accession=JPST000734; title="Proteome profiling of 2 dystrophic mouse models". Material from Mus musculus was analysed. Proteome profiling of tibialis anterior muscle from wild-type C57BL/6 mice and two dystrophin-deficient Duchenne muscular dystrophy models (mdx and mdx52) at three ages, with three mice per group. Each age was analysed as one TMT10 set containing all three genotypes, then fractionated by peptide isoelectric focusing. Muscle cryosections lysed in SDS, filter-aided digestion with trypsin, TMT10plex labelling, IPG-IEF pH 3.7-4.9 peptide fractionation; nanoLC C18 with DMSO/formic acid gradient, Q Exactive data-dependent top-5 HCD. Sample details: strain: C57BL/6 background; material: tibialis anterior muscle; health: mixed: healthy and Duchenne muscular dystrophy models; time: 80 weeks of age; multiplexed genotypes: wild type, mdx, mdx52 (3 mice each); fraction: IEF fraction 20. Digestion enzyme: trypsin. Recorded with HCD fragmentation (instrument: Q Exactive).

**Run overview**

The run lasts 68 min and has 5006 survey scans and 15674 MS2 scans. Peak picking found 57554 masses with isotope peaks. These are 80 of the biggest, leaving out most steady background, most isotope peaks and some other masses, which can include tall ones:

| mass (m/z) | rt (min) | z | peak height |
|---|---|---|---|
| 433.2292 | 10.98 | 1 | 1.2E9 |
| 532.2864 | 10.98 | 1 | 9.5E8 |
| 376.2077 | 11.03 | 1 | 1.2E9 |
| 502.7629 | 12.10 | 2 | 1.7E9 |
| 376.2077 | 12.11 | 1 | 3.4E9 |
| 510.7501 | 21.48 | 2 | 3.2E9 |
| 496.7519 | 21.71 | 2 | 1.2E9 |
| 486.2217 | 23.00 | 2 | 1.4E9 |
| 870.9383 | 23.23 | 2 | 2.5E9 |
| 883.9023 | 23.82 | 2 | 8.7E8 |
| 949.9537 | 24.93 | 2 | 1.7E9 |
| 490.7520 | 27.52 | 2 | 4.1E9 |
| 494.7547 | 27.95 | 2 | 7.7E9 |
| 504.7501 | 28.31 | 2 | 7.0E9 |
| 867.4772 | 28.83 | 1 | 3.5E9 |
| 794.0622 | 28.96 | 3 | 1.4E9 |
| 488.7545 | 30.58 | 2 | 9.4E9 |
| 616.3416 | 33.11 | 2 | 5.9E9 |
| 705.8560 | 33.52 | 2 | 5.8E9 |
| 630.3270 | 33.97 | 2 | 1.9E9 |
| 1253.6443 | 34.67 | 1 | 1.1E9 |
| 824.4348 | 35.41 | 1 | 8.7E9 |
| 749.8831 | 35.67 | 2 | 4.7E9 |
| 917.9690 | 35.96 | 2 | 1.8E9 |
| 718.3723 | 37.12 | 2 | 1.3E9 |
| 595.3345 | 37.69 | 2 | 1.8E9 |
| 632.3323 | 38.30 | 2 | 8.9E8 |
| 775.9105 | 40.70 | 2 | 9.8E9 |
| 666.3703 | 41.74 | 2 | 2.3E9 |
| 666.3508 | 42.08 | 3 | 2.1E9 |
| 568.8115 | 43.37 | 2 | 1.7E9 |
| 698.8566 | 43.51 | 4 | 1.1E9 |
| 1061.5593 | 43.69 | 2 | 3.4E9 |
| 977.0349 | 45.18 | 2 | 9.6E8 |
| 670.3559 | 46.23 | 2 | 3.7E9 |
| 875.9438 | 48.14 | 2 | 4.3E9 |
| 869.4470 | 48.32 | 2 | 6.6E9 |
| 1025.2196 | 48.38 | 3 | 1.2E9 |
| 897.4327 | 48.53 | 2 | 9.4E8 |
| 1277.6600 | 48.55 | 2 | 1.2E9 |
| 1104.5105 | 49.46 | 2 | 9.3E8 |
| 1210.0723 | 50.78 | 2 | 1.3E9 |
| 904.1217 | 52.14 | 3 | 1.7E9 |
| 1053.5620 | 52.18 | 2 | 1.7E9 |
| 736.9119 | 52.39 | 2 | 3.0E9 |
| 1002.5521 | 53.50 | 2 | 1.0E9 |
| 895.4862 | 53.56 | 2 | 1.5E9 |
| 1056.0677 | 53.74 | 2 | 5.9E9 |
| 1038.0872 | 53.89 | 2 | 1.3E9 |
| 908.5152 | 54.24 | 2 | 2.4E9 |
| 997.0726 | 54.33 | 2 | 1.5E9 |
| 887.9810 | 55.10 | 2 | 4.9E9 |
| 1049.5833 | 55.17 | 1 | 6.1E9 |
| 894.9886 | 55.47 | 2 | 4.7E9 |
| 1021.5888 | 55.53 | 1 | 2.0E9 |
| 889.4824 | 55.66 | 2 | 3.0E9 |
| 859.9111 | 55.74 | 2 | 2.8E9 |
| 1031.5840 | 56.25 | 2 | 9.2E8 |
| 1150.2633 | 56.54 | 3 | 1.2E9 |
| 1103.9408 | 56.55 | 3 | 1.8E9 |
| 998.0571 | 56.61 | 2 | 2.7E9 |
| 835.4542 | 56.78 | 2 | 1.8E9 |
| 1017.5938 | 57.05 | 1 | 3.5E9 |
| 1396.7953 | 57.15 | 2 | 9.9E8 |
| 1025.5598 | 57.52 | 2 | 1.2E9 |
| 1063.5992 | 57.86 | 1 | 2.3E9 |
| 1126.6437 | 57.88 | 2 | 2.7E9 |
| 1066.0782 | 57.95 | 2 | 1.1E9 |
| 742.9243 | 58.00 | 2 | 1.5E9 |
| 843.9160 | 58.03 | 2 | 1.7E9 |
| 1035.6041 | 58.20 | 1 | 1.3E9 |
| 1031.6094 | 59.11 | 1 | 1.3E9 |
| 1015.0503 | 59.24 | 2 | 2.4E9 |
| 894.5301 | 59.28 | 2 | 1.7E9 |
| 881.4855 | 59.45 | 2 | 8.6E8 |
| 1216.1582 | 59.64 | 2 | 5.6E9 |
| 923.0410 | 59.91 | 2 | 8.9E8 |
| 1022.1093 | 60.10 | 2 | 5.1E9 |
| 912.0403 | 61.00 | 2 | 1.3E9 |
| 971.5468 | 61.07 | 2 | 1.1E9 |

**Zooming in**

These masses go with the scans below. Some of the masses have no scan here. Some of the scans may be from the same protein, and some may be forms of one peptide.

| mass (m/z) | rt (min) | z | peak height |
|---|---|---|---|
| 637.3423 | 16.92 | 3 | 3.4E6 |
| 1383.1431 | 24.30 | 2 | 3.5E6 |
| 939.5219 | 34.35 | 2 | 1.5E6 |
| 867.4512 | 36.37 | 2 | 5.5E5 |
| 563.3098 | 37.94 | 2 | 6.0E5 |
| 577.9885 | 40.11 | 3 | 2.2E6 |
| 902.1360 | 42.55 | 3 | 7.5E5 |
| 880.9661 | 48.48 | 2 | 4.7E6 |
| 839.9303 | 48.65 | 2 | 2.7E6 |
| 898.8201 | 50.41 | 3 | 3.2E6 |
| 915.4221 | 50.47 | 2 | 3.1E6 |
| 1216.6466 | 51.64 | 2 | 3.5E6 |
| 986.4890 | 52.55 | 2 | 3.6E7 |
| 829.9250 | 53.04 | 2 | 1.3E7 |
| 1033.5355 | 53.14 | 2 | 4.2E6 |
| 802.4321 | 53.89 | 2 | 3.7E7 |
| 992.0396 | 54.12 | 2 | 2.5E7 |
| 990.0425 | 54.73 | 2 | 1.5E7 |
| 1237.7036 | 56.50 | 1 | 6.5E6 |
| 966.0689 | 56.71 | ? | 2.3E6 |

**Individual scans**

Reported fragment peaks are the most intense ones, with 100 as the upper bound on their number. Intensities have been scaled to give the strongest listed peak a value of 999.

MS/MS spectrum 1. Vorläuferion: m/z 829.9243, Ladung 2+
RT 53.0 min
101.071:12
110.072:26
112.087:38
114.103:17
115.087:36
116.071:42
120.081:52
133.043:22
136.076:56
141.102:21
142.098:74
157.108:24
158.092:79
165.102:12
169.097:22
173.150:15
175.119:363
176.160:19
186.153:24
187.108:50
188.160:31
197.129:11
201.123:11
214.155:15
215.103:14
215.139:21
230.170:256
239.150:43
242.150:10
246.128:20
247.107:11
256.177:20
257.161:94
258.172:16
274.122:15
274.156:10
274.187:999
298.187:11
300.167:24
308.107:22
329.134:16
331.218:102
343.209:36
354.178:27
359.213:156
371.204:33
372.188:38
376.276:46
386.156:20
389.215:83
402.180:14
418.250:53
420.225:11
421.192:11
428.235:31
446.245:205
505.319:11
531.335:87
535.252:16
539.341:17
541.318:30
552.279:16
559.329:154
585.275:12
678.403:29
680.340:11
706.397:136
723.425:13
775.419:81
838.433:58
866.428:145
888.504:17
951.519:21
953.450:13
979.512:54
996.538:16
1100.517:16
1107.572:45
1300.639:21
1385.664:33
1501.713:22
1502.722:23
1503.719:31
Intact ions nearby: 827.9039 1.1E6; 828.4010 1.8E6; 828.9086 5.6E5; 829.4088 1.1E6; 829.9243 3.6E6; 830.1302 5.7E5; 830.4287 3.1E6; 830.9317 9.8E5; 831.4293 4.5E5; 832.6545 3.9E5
Suggested sequence: [TMT6plex]-ESIFC[Carbamidomethyl]IQYN[Deamidated]VR [0.99]
From: Myosin-4 (Myh4, Q5SX39) (or a close relative)
Peak identities:
175.12: y1
274.19: y2
389.22: y3
552.28: y4
680.34: y5
953.45: y7
1100.52: y8
1300.64: y10
359.21: b1
446.25: b2
559.33: b3
706.40: b4
866.43: b5
979.51: b6
1107.57: b7
1385.66: b9
157.11: y1-H2O
158.09: y1-NH3
256.18: y2-H2O
257.16: y2-NH3
371.20: y3-H2O
372.19: y3-NH3
535.25: y4-NH3
428.24: b2-H2O
541.32: b3-H2O
331.22: a1
418.25: a2
531.34: a3
678.40: a4
838.43: a5
951.52: a6
187.11: int N[Deamidated]V-CO
201.12: int SI
214.16: int IQ-CO
215.10: int N[Deamidated]V
242.15: int IQ
246.13: int C[Carbamidomethyl]I-CO
274.12: int C[Carbamidomethyl]I
308.11: int FC[Carbamidomethyl]
402.18: int C[Carbamidomethyl]IQ
421.19: int IFC[Carbamidomethyl]
101.07: Imm-Q
112.09: Imm-R-NH3
120.08: Imm-F
133.04: Imm-C(cam)
136.08: Imm-Y
230.17: intact tag

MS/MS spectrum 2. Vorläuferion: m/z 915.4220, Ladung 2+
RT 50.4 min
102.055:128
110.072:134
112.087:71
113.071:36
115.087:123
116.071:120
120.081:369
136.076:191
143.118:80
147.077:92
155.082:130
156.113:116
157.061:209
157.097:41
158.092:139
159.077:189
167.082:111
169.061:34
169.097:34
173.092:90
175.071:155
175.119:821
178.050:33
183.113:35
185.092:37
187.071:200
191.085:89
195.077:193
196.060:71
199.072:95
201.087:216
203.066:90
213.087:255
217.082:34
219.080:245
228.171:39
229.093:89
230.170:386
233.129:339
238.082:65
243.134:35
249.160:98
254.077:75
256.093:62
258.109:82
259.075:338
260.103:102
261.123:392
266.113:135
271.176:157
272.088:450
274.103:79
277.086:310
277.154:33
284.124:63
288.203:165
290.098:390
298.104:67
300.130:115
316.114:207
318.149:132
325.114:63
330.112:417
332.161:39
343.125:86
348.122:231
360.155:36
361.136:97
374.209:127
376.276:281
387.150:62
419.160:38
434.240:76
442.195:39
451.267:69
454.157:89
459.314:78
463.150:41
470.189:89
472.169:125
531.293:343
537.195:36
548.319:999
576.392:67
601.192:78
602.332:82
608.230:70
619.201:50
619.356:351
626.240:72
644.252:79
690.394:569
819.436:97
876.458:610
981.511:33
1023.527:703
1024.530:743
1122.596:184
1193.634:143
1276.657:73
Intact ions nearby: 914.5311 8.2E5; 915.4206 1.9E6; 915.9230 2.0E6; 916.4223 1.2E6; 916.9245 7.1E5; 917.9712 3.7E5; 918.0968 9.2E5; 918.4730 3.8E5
Suggested sequence: SSDAEM[Oxidation]AVFGEAAPYLR [0.99]
From: Myosin-4 (Myh4, Q5SX39) (or a close relative)
Peak identities:
175.12: y1
288.20: y2
451.27: y3
548.32: y4
619.36: y5
690.39: y6
819.44: y7
876.46: y8
1023.53: y9
1122.60: y10
1193.63: y11
175.07: b2
290.10: b3
361.14: b4
158.09: y1-NH3
271.18: y2-NH3
434.24: y3-NH3
531.29: y4-NH3
602.33: y5-NH3
157.06: b2-H2O
272.09: b3-H2O
343.13: b4-H2O
472.17: b5-H2O
619.20: b6-H2O
644.25: b7-CH4SO
147.08: a2
159.08: int DA-CO
169.10: int AP
173.09: int AE-CO
187.07: int DA
191.09: int M[Oxidation]A-CO
201.09: int AE
203.07: int SD
219.08: int M[Oxidation]A
233.13: int PY-CO
249.16: int YL-CO
256.09: int SDA-H2O
258.11: int GEA
259.08: int EM[Oxidation]-H2O
261.12: int PY
274.10: int SDA
277.09: int EM[Oxidation]
277.15: int YL
298.10: int DAE-H2O
316.11: int DAE
318.15: int M[Oxidation]AV
330.11: int AEM[Oxidation]-H2O
332.16: int APY
348.12: int AEM[Oxidation]
374.21: int PYL
419.16: int AEM[Oxidation]A
463.15: int DAEM[Oxidation]
102.06: Imm-E
112.09: Imm-R-NH3
120.08: Imm-F
136.08: Imm-Y
1024.53: y9 13C

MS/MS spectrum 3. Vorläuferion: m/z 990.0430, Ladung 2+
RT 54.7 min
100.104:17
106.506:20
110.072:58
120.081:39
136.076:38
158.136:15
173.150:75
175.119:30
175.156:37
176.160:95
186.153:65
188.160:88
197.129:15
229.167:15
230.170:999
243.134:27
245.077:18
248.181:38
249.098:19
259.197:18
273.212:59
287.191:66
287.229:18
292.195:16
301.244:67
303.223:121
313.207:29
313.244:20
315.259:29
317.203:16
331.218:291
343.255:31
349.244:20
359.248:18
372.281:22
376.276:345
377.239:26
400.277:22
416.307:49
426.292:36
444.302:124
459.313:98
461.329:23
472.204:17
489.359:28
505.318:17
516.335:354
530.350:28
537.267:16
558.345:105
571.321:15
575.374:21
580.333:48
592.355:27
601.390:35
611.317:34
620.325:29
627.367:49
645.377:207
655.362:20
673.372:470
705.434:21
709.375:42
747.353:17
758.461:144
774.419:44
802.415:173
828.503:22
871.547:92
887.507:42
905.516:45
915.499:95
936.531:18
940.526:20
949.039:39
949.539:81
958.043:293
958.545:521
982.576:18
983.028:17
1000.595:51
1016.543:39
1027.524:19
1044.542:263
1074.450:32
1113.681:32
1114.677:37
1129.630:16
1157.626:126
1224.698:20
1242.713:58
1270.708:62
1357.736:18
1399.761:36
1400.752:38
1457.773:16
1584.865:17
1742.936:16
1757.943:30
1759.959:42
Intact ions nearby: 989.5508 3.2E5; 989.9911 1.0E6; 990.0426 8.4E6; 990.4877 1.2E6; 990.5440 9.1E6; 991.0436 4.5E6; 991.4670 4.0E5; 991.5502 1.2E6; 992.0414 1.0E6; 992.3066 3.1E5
Suggested sequence: [TMT6plex]-TLNDELEIIEGM[Oxidation]K[TMT6plex] [0.99]
From: 60 kDa heat shock protein, mitochondrial (Hspd1, P63038)
Peak identities:
376.28: y1
580.33: y3
709.38: y4
331.22: b1
444.30: b2
558.35: b3
673.37: b4
802.42: b5
915.50: b6
1044.54: b7
1157.63: b8
1270.71: b9
1399.76: b10
359.25: y1-NH3
459.31: y2-CH4SO
516.34: y3-CH4SO
758.46: y5-CH4SO
871.55: y6-CH4SO
1000.60: y7-CH4SO
1357.74: y10-CH4SO
1584.87: y12-CH4SO
426.29: b2-H2O
655.36: b4-H2O
1027.52: b7-NH3
303.22: a1
416.31: a2
530.35: a3
645.38: a4
774.42: a5
887.51: a6
1016.54: a7
1129.63: a8
1242.71: a9
958.04: precursor-CH4SO(2+)
472.20: int LNDE
230.17: intact tag
958.55: precursor-CH4SO(2+) 13C

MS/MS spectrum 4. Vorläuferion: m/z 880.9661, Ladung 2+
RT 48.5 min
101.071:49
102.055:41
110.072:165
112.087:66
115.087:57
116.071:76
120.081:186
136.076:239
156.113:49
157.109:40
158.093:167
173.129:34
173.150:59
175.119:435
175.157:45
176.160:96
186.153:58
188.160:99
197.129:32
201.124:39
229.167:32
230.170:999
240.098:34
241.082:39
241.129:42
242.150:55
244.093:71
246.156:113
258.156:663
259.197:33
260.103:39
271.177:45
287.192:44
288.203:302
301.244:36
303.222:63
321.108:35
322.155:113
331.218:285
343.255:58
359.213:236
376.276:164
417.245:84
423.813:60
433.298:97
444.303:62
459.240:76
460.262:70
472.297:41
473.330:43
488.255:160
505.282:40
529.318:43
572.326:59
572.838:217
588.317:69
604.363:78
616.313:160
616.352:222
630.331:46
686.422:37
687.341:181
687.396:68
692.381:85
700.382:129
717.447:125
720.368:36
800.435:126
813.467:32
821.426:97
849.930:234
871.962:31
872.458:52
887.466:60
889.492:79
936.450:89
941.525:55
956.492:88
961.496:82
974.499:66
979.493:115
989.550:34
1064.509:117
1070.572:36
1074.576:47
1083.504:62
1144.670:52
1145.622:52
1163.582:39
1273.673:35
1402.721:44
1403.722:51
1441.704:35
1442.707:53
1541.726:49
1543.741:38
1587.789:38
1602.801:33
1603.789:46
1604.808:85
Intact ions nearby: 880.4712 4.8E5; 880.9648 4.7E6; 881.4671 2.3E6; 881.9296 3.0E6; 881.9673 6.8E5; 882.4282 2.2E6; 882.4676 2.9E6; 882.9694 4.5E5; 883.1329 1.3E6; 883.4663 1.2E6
Suggested sequence: [TMT6plex]-EEQALSSLQEELR [0.99]
From: Cell cycle progression protein 1 (Ccpg1, Q640L3)
Peak identities:
175.12: y1
288.20: y2
417.25: y3
961.50: y8
1074.58: y9
1145.62: y10
1273.67: y11
1402.72: y12
359.21: b1
488.26: b2
616.31: b3
800.44: b5
887.47: b6
974.50: b7
157.11: y1-H2O
158.09: y1-NH3
271.18: y2-NH3
956.49: b7-H2O
331.22: a1
460.26: a2
588.32: a3
871.96: precursor-H2O(2+)
872.46: precursor-NH3(2+)
101.07: Imm-Q
102.06: Imm-E
112.09: Imm-R-NH3
230.17: intact tag
1403.72: y12 13C

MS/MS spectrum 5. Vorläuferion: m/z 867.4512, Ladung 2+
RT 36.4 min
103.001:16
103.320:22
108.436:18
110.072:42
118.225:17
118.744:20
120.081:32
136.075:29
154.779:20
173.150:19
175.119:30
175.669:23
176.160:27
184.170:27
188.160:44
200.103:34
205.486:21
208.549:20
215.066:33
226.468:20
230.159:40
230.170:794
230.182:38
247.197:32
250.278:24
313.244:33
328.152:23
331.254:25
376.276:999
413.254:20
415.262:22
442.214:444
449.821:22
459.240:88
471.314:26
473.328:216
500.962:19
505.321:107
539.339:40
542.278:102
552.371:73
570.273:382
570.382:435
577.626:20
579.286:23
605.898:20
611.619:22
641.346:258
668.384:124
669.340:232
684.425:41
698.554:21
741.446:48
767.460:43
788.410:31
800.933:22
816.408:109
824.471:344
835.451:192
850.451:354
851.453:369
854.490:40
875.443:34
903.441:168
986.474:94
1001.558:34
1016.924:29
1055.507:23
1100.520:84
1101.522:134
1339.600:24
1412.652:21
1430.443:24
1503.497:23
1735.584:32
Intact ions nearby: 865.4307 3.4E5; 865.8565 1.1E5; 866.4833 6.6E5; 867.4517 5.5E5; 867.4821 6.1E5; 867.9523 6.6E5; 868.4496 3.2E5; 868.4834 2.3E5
Suggested sequence: [TMT6plex]-D[Dehydrated]DQVFSM[Oxidation]NPPK[TMT6plex] [0.45]; [TMT6plex]-DD[Dehydrated]QVFSM[Oxidation]NPPK[TMT6plex] [0.45]
From: Myosin-4 (Myh4, Q5SX39)
Peak identities, taking the likeliest candidate:
376.28: y1
473.33: y2
570.38: y3
684.43: y4
442.21: b2
570.27: b3
669.34: b4
816.41: b5
903.44: b6
552.37: y3-H2O
767.46: y5-CH4SO
854.49: y6-CH4SO
1001.56: y7-CH4SO
986.47: b7-CH4SO
1100.52: b8-CH4SO
542.28: a3
641.35: a4
788.41: a5
875.44: a6
835.45: precursor-CH4SO(2+)
120.08: Imm-F
230.17: intact tag

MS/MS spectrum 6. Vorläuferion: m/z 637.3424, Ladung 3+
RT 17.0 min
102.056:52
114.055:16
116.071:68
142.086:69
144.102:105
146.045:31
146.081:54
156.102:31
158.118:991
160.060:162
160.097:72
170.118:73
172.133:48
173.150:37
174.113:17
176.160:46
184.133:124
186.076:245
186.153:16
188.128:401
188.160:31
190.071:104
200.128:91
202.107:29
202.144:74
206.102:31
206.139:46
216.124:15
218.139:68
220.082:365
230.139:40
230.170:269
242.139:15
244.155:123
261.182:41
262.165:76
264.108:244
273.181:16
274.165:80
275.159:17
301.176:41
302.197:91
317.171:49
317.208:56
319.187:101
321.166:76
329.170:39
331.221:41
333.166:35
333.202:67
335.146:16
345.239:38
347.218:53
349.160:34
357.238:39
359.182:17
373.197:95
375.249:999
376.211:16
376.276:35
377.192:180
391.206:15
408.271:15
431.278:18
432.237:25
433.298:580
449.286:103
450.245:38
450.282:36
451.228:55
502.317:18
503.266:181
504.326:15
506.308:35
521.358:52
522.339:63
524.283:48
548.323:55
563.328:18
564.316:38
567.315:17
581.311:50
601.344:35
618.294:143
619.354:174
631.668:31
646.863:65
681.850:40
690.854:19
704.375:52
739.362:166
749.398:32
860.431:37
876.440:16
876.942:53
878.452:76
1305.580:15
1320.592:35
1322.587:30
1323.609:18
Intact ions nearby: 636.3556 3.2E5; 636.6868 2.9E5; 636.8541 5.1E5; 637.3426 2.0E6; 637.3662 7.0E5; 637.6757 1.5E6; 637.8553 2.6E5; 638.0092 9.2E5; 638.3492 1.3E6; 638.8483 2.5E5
Suggested sequence: [TMT6plex]-TGDDK[TMT6plex]GESNDGK[TMT6plex] [0.99]
From: Tyrosine-protein phosphatase non-receptor type 11 (Ptpn11, P35235)
Peak identities:
376.28: y1
433.30: y2
548.32: y3
749.40: y5
646.86: y8(2+)
704.38: y9(2+)
331.22: b1
503.27: b3
618.29: b4
581.31: b7(2+)
681.85: b9(2+)
739.36: b10(2+)
860.43: y6-H2O
631.67: precursor-NH3(3+)
102.06: Imm-E
230.17: intact tag

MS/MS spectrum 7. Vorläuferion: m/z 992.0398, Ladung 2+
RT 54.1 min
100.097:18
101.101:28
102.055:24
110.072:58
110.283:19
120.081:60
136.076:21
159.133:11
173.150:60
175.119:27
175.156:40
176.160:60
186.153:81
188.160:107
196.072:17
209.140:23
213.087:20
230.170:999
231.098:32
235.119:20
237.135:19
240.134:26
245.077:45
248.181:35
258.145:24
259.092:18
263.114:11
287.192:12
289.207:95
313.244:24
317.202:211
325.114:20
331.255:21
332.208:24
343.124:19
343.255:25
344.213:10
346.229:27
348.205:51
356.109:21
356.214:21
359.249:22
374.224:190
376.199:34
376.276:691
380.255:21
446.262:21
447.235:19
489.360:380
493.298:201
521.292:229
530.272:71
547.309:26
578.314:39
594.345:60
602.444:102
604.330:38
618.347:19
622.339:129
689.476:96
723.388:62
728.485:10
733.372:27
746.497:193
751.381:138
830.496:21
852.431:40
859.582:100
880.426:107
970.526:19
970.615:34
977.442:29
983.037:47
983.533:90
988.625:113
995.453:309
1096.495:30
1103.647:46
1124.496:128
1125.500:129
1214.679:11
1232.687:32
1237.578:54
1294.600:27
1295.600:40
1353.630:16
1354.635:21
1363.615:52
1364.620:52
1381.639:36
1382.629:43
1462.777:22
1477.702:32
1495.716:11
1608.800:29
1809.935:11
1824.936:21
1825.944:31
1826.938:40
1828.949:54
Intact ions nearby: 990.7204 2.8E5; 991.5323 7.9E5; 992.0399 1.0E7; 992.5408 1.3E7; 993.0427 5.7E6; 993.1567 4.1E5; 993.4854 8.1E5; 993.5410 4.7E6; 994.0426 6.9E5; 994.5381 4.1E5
Suggested sequence: [TMT6plex]-SGFTEEDELGSILK[TMT6plex] [0.75]
Peak identities:
376.28: y1
489.36: y2
602.44: y3
689.48: y4
746.50: y5
859.58: y6
988.63: y7
1103.65: y8
1232.69: y9
1462.78: y11
317.20: b1
374.22: b2
521.29: b3
622.34: b4
751.38: b5
880.43: b6
995.45: b7
1124.50: b8
1237.58: b9
1294.60: b10
1381.64: b11
359.25: y1-NH3
728.49: y5-H2O
970.62: y7-H2O
1214.68: y9-H2O
723.39: y11-NH3(2+)
356.21: b2-H2O
604.33: b4-H2O
733.37: b5-H2O
977.44: b7-H2O
1363.62: b11-H2O
289.21: a1
346.23: a2
493.30: a3
594.35: a4
852.43: a6
1096.50: a8
1353.63: a11
983.04: precursor-H2O(2+)
983.53: precursor-NH3(2+)
213.09: int TE-H2O
231.10: int TE
240.13: int LGS-H2O
245.08: int ED
258.15: int LGS
259.09: int EE
102.06: Imm-E
120.08: Imm-F
230.17: intact tag
1125.50: b8 13C
1295.60: b10 13C
1354.64: a11 13C
1364.62: b11-H2O 13C

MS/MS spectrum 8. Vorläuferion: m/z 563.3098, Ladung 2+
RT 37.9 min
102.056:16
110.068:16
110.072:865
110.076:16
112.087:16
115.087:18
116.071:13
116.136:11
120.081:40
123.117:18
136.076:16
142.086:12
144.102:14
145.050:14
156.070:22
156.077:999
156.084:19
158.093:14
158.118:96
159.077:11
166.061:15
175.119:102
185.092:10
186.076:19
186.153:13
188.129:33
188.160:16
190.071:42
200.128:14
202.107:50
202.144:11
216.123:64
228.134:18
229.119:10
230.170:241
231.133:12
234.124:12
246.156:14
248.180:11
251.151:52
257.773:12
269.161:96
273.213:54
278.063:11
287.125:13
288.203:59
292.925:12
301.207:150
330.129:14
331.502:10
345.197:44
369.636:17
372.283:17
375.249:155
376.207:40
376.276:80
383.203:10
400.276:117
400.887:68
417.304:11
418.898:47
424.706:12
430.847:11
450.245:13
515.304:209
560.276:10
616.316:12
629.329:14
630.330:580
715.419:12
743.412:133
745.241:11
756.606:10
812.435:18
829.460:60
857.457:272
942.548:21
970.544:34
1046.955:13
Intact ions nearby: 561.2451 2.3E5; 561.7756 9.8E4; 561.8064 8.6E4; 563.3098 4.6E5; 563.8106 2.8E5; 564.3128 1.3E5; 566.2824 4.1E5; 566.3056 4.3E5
Suggested sequence: [TMT6plex]-AVDDLNLH [0.98]
From: Cytoplasmic dynein 1 heavy chain 1 (Dync1h1, Q9JHU4)
Peak identities:
156.08: y1
269.16: y2
383.20: y3
301.21: b1
400.28: b2
515.30: b3
630.33: b4
743.41: b5
857.46: b6
970.54: b7
251.15: y2-H2O
273.21: a1
372.28: a2
715.42: a5
829.46: a6
942.55: a7
228.13: int LN
229.12: int DL
330.13: int VDD
110.07: Imm-H
230.17: intact tag

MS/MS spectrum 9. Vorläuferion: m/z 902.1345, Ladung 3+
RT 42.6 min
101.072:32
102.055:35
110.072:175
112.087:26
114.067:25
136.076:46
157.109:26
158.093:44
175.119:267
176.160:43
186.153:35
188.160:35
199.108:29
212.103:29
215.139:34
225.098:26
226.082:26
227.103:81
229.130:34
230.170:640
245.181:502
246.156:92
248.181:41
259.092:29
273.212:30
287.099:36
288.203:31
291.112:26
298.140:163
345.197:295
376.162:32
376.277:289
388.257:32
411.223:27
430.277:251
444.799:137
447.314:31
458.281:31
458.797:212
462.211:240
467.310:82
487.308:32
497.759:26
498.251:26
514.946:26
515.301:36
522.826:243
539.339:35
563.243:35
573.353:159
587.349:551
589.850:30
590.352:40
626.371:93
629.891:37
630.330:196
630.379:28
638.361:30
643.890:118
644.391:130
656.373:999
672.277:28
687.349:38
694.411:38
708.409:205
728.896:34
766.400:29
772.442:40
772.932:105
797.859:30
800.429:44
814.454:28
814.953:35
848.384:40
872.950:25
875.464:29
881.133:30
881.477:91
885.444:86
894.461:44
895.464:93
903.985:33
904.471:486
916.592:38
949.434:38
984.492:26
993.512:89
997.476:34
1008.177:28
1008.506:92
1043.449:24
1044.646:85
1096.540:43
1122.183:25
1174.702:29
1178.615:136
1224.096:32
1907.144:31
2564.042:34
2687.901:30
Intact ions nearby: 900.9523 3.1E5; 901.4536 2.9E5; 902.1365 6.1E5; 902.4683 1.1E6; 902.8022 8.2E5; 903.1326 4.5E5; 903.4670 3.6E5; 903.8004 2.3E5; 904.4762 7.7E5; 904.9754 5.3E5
Suggested sequence: [TMT6plex]-DK[TMT6plex]TLQELEEM[Oxidation]QNDPEAIAR [0.99]
From: Vacuolar protein sorting-associated protein 37C (Vps37c, Q8R105)
Peak identities:
175.12: y1
246.16: y2
430.28: y4
656.37: y6
885.44: y8
345.20: b1
916.59: b4
458.80: b4(2+)
1044.65: b5
522.83: b5(2+)
587.35: b6(2+)
643.89: b7(2+)
708.41: b8(2+)
772.93: b9(2+)
157.11: y1-H2O
158.09: y1-NH3
229.13: y2-NH3
638.36: y6-H2O
498.25: y9-H2O(2+)
1096.54: y10-CH4SO
298.14: int PEA
411.22: int PEAI
101.07: Imm-Q
102.06: Imm-E
112.09: Imm-R-NH3
230.17: intact tag
644.39: b7(2+) 13C

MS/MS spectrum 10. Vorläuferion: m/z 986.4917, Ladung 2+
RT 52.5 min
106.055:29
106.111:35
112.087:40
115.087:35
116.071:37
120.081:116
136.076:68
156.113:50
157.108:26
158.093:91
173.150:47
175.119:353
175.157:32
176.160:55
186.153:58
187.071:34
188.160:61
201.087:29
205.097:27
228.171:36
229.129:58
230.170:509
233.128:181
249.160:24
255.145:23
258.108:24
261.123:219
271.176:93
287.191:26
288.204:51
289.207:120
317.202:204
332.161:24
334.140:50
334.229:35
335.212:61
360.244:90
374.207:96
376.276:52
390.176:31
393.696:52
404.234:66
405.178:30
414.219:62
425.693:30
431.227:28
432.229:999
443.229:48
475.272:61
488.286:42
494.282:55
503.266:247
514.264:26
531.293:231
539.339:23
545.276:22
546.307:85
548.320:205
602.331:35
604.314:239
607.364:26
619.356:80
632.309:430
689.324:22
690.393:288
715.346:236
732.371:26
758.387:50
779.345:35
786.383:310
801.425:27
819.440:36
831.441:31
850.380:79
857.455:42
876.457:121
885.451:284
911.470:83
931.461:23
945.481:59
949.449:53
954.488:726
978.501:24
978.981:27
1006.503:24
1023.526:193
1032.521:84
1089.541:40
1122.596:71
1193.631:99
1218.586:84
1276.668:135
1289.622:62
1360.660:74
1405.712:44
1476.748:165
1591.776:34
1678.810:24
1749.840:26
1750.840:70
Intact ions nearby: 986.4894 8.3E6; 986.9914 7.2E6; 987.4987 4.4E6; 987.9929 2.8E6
Compared with scan 2, this peptide measures about 142.14 Da heavier. Recurring here: scan 2's y4, y5, y6, y7, y8, y9, y10 and y11. Shifted by that mass: scan 2's b2 to 317.20 (b1 here), b3 to 432.23 (b2 here), b4 to 503.27 (b3 here).
Suggested sequence: [TMT6plex]-SDAEM[Oxidation]AVFGEAAPYLR [0.99]
From: Myosin-4 (Myh4, Q5SX39) (or a close relative)
Peak identities:
175.12: y1
288.20: y2
548.32: y4
619.36: y5
690.39: y6
819.44: y7
876.46: y8
1023.53: y9
1122.60: y10
1193.63: y11
317.20: b1
432.23: b2
503.27: b3
632.31: b4
779.35: b5
850.38: b6
949.45: b7
157.11: y1-H2O
158.09: y1-NH3
271.18: y2-NH3
531.29: y4-NH3
602.33: y5-NH3
801.43: y7-H2O
1006.50: y9-NH3
1276.67: y12-CH4SO
1405.71: y13-CH4SO
1476.75: y14-CH4SO
1591.78: y15-CH4SO
414.22: b2-H2O
715.35: b5-CH4SO
786.38: b6-CH4SO
885.45: b7-CH4SO
1032.52: b8-CH4SO
1089.54: b9-CH4SO
1218.59: b10-CH4SO
1289.62: b11-CH4SO
1360.66: b12-CH4SO
289.21: a1
404.23: a2
475.27: a3
604.31: a4
954.49: precursor-CH4SO(2+)
187.07: int DA
201.09: int AE
205.10: int FG
233.13: int PY-CO
258.11: int GEA
261.12: int PY
332.16: int APY
334.14: int FGE
374.21: int PYL
405.18: int FGEA
112.09: Imm-R-NH3
120.08: Imm-F
136.08: Imm-Y
230.17: intact tag

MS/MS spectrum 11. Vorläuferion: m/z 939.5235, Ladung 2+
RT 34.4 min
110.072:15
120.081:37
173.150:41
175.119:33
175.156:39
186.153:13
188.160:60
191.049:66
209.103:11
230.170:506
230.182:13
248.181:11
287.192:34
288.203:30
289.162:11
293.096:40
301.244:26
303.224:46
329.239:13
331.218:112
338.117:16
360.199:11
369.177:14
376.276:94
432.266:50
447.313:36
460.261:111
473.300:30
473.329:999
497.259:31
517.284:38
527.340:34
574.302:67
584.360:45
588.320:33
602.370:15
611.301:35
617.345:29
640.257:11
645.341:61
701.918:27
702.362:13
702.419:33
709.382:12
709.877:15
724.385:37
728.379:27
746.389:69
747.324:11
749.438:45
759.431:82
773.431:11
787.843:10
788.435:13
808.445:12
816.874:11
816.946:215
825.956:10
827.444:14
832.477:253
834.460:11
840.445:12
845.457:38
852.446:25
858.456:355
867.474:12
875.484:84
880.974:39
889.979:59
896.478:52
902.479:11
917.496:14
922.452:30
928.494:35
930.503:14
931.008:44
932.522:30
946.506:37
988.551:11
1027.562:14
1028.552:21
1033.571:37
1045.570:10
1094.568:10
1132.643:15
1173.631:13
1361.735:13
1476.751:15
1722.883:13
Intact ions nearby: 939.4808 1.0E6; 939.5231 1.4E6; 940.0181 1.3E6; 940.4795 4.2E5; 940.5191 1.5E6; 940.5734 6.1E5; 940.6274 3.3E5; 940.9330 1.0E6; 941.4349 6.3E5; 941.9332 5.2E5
Suggested sequence: [TMT6plex]-TEGGATVTVK[TMT6plex]DDQV [0.90]
From: Myosin-4 (Myh4, Q5SX39)
Peak identities:
932.52: y6
1033.57: y7
1132.64: y8
617.35: y9(2+)
1361.74: y11
709.88: y12(2+)
331.22: b1
460.26: b2
517.28: b3
574.30: b4
645.34: b5
746.39: b6
845.46: b7
946.51: b8
1045.57: b9
701.92: b10(2+)
759.43: b11(2+)
816.95: b12(2+)
880.97: b13(2+)
728.38: b6-H2O
827.44: b7-H2O
928.49: b8-H2O
1027.56: b9-H2O
303.22: a1
432.27: a2
930.50: precursor-H2O(2+)
931.01: precursor-NH3(2+)
588.32: int K[TMT6plex]DD
230.17: intact tag
702.42: b10(2+) 13C

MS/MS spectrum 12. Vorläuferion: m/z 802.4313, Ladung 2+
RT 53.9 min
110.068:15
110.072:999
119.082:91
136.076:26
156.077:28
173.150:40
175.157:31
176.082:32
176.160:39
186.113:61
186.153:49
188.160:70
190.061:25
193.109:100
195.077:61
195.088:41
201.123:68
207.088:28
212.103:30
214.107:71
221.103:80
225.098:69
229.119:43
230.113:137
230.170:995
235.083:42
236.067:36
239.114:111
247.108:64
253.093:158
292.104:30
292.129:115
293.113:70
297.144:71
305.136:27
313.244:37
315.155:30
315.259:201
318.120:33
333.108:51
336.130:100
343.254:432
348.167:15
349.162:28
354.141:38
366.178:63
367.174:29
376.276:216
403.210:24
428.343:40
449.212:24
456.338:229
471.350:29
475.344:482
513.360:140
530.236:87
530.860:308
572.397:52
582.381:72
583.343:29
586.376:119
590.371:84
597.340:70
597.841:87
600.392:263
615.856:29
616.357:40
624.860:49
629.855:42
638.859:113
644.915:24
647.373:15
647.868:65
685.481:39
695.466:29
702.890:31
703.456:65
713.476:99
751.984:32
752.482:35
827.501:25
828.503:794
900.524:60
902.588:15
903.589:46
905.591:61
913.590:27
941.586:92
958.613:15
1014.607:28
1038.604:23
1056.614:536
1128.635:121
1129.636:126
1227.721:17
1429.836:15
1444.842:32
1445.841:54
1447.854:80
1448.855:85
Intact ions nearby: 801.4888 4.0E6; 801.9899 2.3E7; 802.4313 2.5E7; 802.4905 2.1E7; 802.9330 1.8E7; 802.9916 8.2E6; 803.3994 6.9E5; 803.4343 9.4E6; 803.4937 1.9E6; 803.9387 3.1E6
Suggested sequence: [TMT6plex]-LLGSIDIDHTQY [0.50]; [TMT6plex]-LLGSLDIDHTQY [0.50]
From: Myosin-4 (Myh4, Q5SX39) (or a close relative)
Peak identities, taking the likeliest candidate:
343.25: b1
456.34: b2
513.36: b3
600.39: b4
713.48: b5
828.50: b6
941.59: b7
1056.61: b8
597.34: b9(2+)
647.87: b10(2+)
292.13: y2-H2O
293.11: y2-NH3
530.24: y4-H2O
582.38: b4-H2O
695.47: b5-H2O
1038.60: b8-H2O
638.86: b10-H2O(2+)
702.89: b11-H2O(2+)
315.26: a1
428.34: a2
572.40: a4
685.48: a5
913.59: a7
201.12: int SI
212.10: int TQ-H2O
221.10: int HT-H2O
225.10: int DH-CO
229.12: int ID
230.11: int TQ
239.11: int HT
253.09: int DH
336.13: int DHT-H2O
349.16: int HTQ-H2O
354.14: int DHT
366.18: int IDH
367.17: int HTQ
110.07: Imm-H
136.08: Imm-Y
230.17: intact tag
597.84: b9(2+) 13C

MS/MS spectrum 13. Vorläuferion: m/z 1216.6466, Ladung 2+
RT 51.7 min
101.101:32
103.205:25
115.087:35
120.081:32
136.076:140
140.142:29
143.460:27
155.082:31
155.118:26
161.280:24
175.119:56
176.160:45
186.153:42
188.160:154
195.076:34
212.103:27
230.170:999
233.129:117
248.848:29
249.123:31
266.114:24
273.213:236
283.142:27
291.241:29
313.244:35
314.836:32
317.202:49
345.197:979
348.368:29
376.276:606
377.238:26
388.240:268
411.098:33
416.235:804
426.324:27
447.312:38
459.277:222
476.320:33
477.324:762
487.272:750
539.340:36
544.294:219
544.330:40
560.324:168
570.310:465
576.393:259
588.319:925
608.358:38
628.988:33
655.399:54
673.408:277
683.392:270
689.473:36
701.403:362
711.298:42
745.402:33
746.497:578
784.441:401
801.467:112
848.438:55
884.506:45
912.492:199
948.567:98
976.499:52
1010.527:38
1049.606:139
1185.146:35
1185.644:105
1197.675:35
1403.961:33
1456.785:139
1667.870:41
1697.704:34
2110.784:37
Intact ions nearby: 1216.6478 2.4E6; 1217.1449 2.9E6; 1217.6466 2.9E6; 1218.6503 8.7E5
Suggested sequence: [TMT6plex]-DAATIM[Oxidation]QPYFTSN[Deamidated]GLVTK[TMT6plex] [0.98]
From: Cytoplasmic dynein 1 heavy chain 1 (Dync1h1, Q9JHU4)
Peak identities:
376.28: y1
477.32: y2
576.39: y3
689.47: y4
746.50: y5
1049.61: y8
1456.79: y11
345.20: b1
416.24: b2
487.27: b3
588.32: b4
701.40: b5
848.44: b6
976.50: b7
570.31: b4-H2O
683.39: b5-H2O
784.44: b6-CH4SO
317.20: a1
388.24: a2
459.28: a3
560.32: a4
673.41: a5
249.12: int FT
711.30: int PYFTSN[Deamidated]
120.08: Imm-F
136.08: Imm-Y
230.17: intact tag

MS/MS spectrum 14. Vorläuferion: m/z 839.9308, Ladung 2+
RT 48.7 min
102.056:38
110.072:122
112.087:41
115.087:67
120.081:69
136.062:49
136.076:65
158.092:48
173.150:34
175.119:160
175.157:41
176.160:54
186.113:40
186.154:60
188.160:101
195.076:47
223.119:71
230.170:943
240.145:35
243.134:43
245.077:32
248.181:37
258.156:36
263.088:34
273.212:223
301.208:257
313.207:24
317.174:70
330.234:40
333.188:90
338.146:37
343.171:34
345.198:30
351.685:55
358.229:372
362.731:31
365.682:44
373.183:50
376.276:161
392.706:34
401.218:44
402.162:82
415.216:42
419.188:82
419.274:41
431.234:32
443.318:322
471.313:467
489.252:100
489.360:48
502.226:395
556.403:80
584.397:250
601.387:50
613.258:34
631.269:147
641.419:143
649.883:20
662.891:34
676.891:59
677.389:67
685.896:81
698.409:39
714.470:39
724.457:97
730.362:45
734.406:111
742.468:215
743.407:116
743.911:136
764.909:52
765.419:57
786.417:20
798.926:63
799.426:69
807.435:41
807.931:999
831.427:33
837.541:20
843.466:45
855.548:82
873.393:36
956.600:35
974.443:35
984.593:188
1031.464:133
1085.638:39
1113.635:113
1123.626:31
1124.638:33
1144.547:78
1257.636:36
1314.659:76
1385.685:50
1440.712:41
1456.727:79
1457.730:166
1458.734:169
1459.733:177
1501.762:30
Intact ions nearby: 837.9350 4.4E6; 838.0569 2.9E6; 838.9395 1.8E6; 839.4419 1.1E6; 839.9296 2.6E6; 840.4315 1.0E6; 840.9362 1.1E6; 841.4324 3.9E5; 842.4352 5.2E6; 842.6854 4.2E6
Suggested sequence: [TMT6plex]-AGLLGTLEEM[Oxidation]RDE [0.99]
From: Myosin-4 (Myh4, Q5SX39) (or a close relative)
Peak identities:
263.09: y2
419.19: y3
301.21: b1
358.23: b2
471.31: b3
584.40: b4
641.42: b5
742.47: b6
855.55: b7
984.59: b8
1113.64: b9
245.08: y2-H2O
402.16: y3-NH3
502.23: y4-CH4SO
631.27: y5-CH4SO
873.39: y7-CH4SO
974.44: y8-CH4SO
1031.46: y9-CH4SO
1144.55: y10-CH4SO
1257.64: y11-CH4SO
1314.66: y12-CH4SO
724.46: b6-H2O
837.54: b7-H2O
273.21: a1
330.23: a2
443.32: a3
556.40: a4
714.47: a6
956.60: a8
1085.64: a9
807.93: precursor-CH4SO(2+)
102.06: Imm-E
112.09: Imm-R-NH3
230.17: intact tag

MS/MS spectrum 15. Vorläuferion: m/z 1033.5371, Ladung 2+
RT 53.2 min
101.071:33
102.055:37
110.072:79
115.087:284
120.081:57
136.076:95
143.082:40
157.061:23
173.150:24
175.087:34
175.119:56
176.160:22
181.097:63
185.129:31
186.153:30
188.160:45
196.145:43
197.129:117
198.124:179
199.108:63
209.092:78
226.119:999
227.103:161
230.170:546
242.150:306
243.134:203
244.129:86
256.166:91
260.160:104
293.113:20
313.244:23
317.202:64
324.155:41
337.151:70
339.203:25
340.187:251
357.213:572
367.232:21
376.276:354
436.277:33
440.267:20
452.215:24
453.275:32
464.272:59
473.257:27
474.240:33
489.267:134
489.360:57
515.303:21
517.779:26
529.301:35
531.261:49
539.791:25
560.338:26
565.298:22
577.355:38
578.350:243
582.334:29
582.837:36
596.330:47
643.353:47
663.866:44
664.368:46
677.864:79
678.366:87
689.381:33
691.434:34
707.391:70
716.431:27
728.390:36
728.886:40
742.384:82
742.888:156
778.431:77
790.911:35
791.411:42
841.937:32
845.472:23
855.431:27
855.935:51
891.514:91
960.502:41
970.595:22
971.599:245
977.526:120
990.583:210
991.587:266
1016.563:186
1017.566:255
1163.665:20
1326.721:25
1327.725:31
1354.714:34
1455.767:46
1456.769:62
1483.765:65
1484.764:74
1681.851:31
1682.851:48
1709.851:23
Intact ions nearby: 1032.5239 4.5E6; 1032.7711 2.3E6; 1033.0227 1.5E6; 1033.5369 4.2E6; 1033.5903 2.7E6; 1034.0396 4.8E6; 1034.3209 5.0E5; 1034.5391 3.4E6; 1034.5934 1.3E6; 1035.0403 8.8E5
Suggested sequence: [TMT6plex]-SFLREDTLYEPEPQI [0.99]
From: Inositol polyphosphate 5-phosphatase K (Inpp5k, Q8C5L6)
Peak identities:
260.16: y2
357.21: y3
317.20: b1
464.27: b2
577.36: b3
977.53: b6
539.79: b7(2+)
596.33: b8(2+)
1354.71: b9
677.86: b9(2+)
1483.77: b10
742.38: b10(2+)
790.91: b11(2+)
1709.85: b12
855.43: b12(2+)
242.15: y2-H2O
243.13: y2-NH3
339.20: y3-H2O
340.19: y3-NH3
565.30: y5-H2O
716.43: b4-NH3
845.47: b5-NH3
960.50: b6-NH3
436.28: a2
1326.72: a9
1455.77: a10
324.16: int PEP
452.22: int PEPQ
101.07: Imm-Q
102.06: Imm-E
120.08: Imm-F
136.08: Imm-Y
230.17: intact tag
678.37: b9(2+) 13C
791.41: b11(2+) 13C
855.94: b12(2+) 13C
1327.73: a9 13C
1456.77: a10 13C
1484.76: b10 13C

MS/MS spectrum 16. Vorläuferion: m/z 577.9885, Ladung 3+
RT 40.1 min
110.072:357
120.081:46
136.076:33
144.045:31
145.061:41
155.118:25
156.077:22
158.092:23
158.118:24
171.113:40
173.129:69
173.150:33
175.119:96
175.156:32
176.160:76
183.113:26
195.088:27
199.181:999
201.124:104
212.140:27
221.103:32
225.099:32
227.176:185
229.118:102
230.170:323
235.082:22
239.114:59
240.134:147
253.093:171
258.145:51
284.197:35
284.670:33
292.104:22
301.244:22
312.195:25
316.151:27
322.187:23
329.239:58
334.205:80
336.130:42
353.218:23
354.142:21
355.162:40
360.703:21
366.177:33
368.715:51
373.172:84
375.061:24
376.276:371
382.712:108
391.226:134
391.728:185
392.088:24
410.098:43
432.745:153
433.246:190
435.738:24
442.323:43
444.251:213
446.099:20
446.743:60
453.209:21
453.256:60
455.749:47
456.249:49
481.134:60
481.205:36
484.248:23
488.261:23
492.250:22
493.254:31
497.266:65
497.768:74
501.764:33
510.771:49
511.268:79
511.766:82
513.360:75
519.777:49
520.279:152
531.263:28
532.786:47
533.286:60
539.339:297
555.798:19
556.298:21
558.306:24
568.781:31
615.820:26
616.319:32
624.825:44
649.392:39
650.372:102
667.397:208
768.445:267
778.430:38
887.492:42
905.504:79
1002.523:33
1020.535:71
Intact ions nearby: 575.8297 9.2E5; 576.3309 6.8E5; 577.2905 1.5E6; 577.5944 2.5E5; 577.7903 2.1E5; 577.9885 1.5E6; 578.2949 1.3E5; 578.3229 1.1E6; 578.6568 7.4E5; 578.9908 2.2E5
Suggested sequence: LLGSIDIDHTQYK[TMT6plex] [0.99]
From: Myosin-4 (Myh4, Q5SX39) (or a close relative)
Peak identities:
376.28: y1
539.34: y2
667.40: y3
334.21: y3(2+)
768.45: y4
905.50: y5
453.26: y5(2+)
1020.54: y6
510.77: y6(2+)
624.83: y8(2+)
227.18: b2
284.20: b3
533.29: b10(2+)
649.39: y3-H2O
650.37: y3-NH3
887.49: y5-H2O
444.25: y5-H2O(2+)
1002.52: y6-H2O
501.76: y6-H2O(2+)
558.31: y7-H2O(2+)
615.82: y8-H2O(2+)
353.22: b4-H2O
199.18: a2
145.06: int GS
171.11: int LG
173.13: int SI-CO
183.11: int SI-H2O
201.12: int SI
221.10: int HT-H2O
225.10: int DH-CO
229.12: int ID
239.11: int HT
240.13: int LGS-H2O
253.09: int DH
258.15: int LGS
316.15: int SID
336.13: int DHT-H2O
354.14: int DHT
366.18: int IDH
373.17: int GSID
481.21: int DIDH
110.07: Imm-H
136.08: Imm-Y
230.17: intact tag
616.32: y8-H2O(2+) 13C

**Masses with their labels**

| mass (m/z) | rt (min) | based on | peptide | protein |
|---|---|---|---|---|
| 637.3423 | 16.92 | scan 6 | [TMT6plex]-TGDDK[TMT6plex]GESNDGK[TMT6plex] | Ptpn11 |
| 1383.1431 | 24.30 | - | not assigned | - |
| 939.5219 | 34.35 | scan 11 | [TMT6plex]-TEGGATVTVK[TMT6plex]DDQV | Myh4 |
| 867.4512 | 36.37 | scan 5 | [TMT6plex]-D[Dehydrated]DQVFSM[Oxidation]NPPK[TMT6plex] (site uncertain) | Myh4 |
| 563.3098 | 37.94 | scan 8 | [TMT6plex]-AVDDLNLH | Dync1h1 |
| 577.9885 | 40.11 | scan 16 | LLGSIDIDHTQYK[TMT6plex] | Myh4 (or a close relative) |
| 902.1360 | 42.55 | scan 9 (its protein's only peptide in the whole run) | [TMT6plex]-DK[TMT6plex]TLQELEEM[Oxidation]QNDPEAIAR | Vps37c (rests on one peptide) |
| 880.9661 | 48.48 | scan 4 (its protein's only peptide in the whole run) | [TMT6plex]-EEQALSSLQEELR | Ccpg1 (rests on one peptide) |
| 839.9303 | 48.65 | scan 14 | [TMT6plex]-AGLLGTLEEM[Oxidation]RDE | Myh4 (or a close relative) |
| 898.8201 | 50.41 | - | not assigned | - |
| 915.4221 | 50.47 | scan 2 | SSDAEM[Oxidation]AVFGEAAPYLR | Myh4 (or a close relative) |
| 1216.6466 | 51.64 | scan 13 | [TMT6plex]-DAATIM[Oxidation]QPYFTSN[Deamidated]GLVTK[TMT6plex] | Dync1h1 |
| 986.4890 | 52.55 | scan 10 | [TMT6plex]-SDAEM[Oxidation]AVFGEAAPYLR | Myh4 (or a close relative) |
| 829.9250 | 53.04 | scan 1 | [TMT6plex]-ESIFC[Carbamidomethyl]IQYN[Deamidated]VR | Myh4 (or a close relative) |
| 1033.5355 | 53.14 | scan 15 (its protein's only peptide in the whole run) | [TMT6plex]-SFLREDTLYEPEPQI | Inpp5k (rests on one peptide) |
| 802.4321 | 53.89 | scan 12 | [TMT6plex]-LLGSIDIDHTQY (I or L uncertain) | Myh4 (or a close relative) |
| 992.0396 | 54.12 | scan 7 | [TMT6plex]-SGFTEEDELGSILK[TMT6plex] (uncertain) | - |
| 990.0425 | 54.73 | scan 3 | [TMT6plex]-TLNDELEIIEGM[Oxidation]K[TMT6plex] | Hspd1 |
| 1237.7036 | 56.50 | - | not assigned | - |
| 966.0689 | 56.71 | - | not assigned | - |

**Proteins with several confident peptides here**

- Scans 1, 2, 5, 10, 11, 12, 14 and 16: 8 peptides of Myosin-4 (Myh4, Q5SX39). These scans cover residues 2-18, 64-84, 749-761, 771-783 and 813-823 of its 1939 residues. 6 of the peptides could also come from a close relative.
- Scans 8 and 13: 2 peptides of Cytoplasmic dynein 1 heavy chain 1 (Dync1h1, Q9JHU4). These scans cover residues 882-889 and 2416-2433 of its 4644 residues.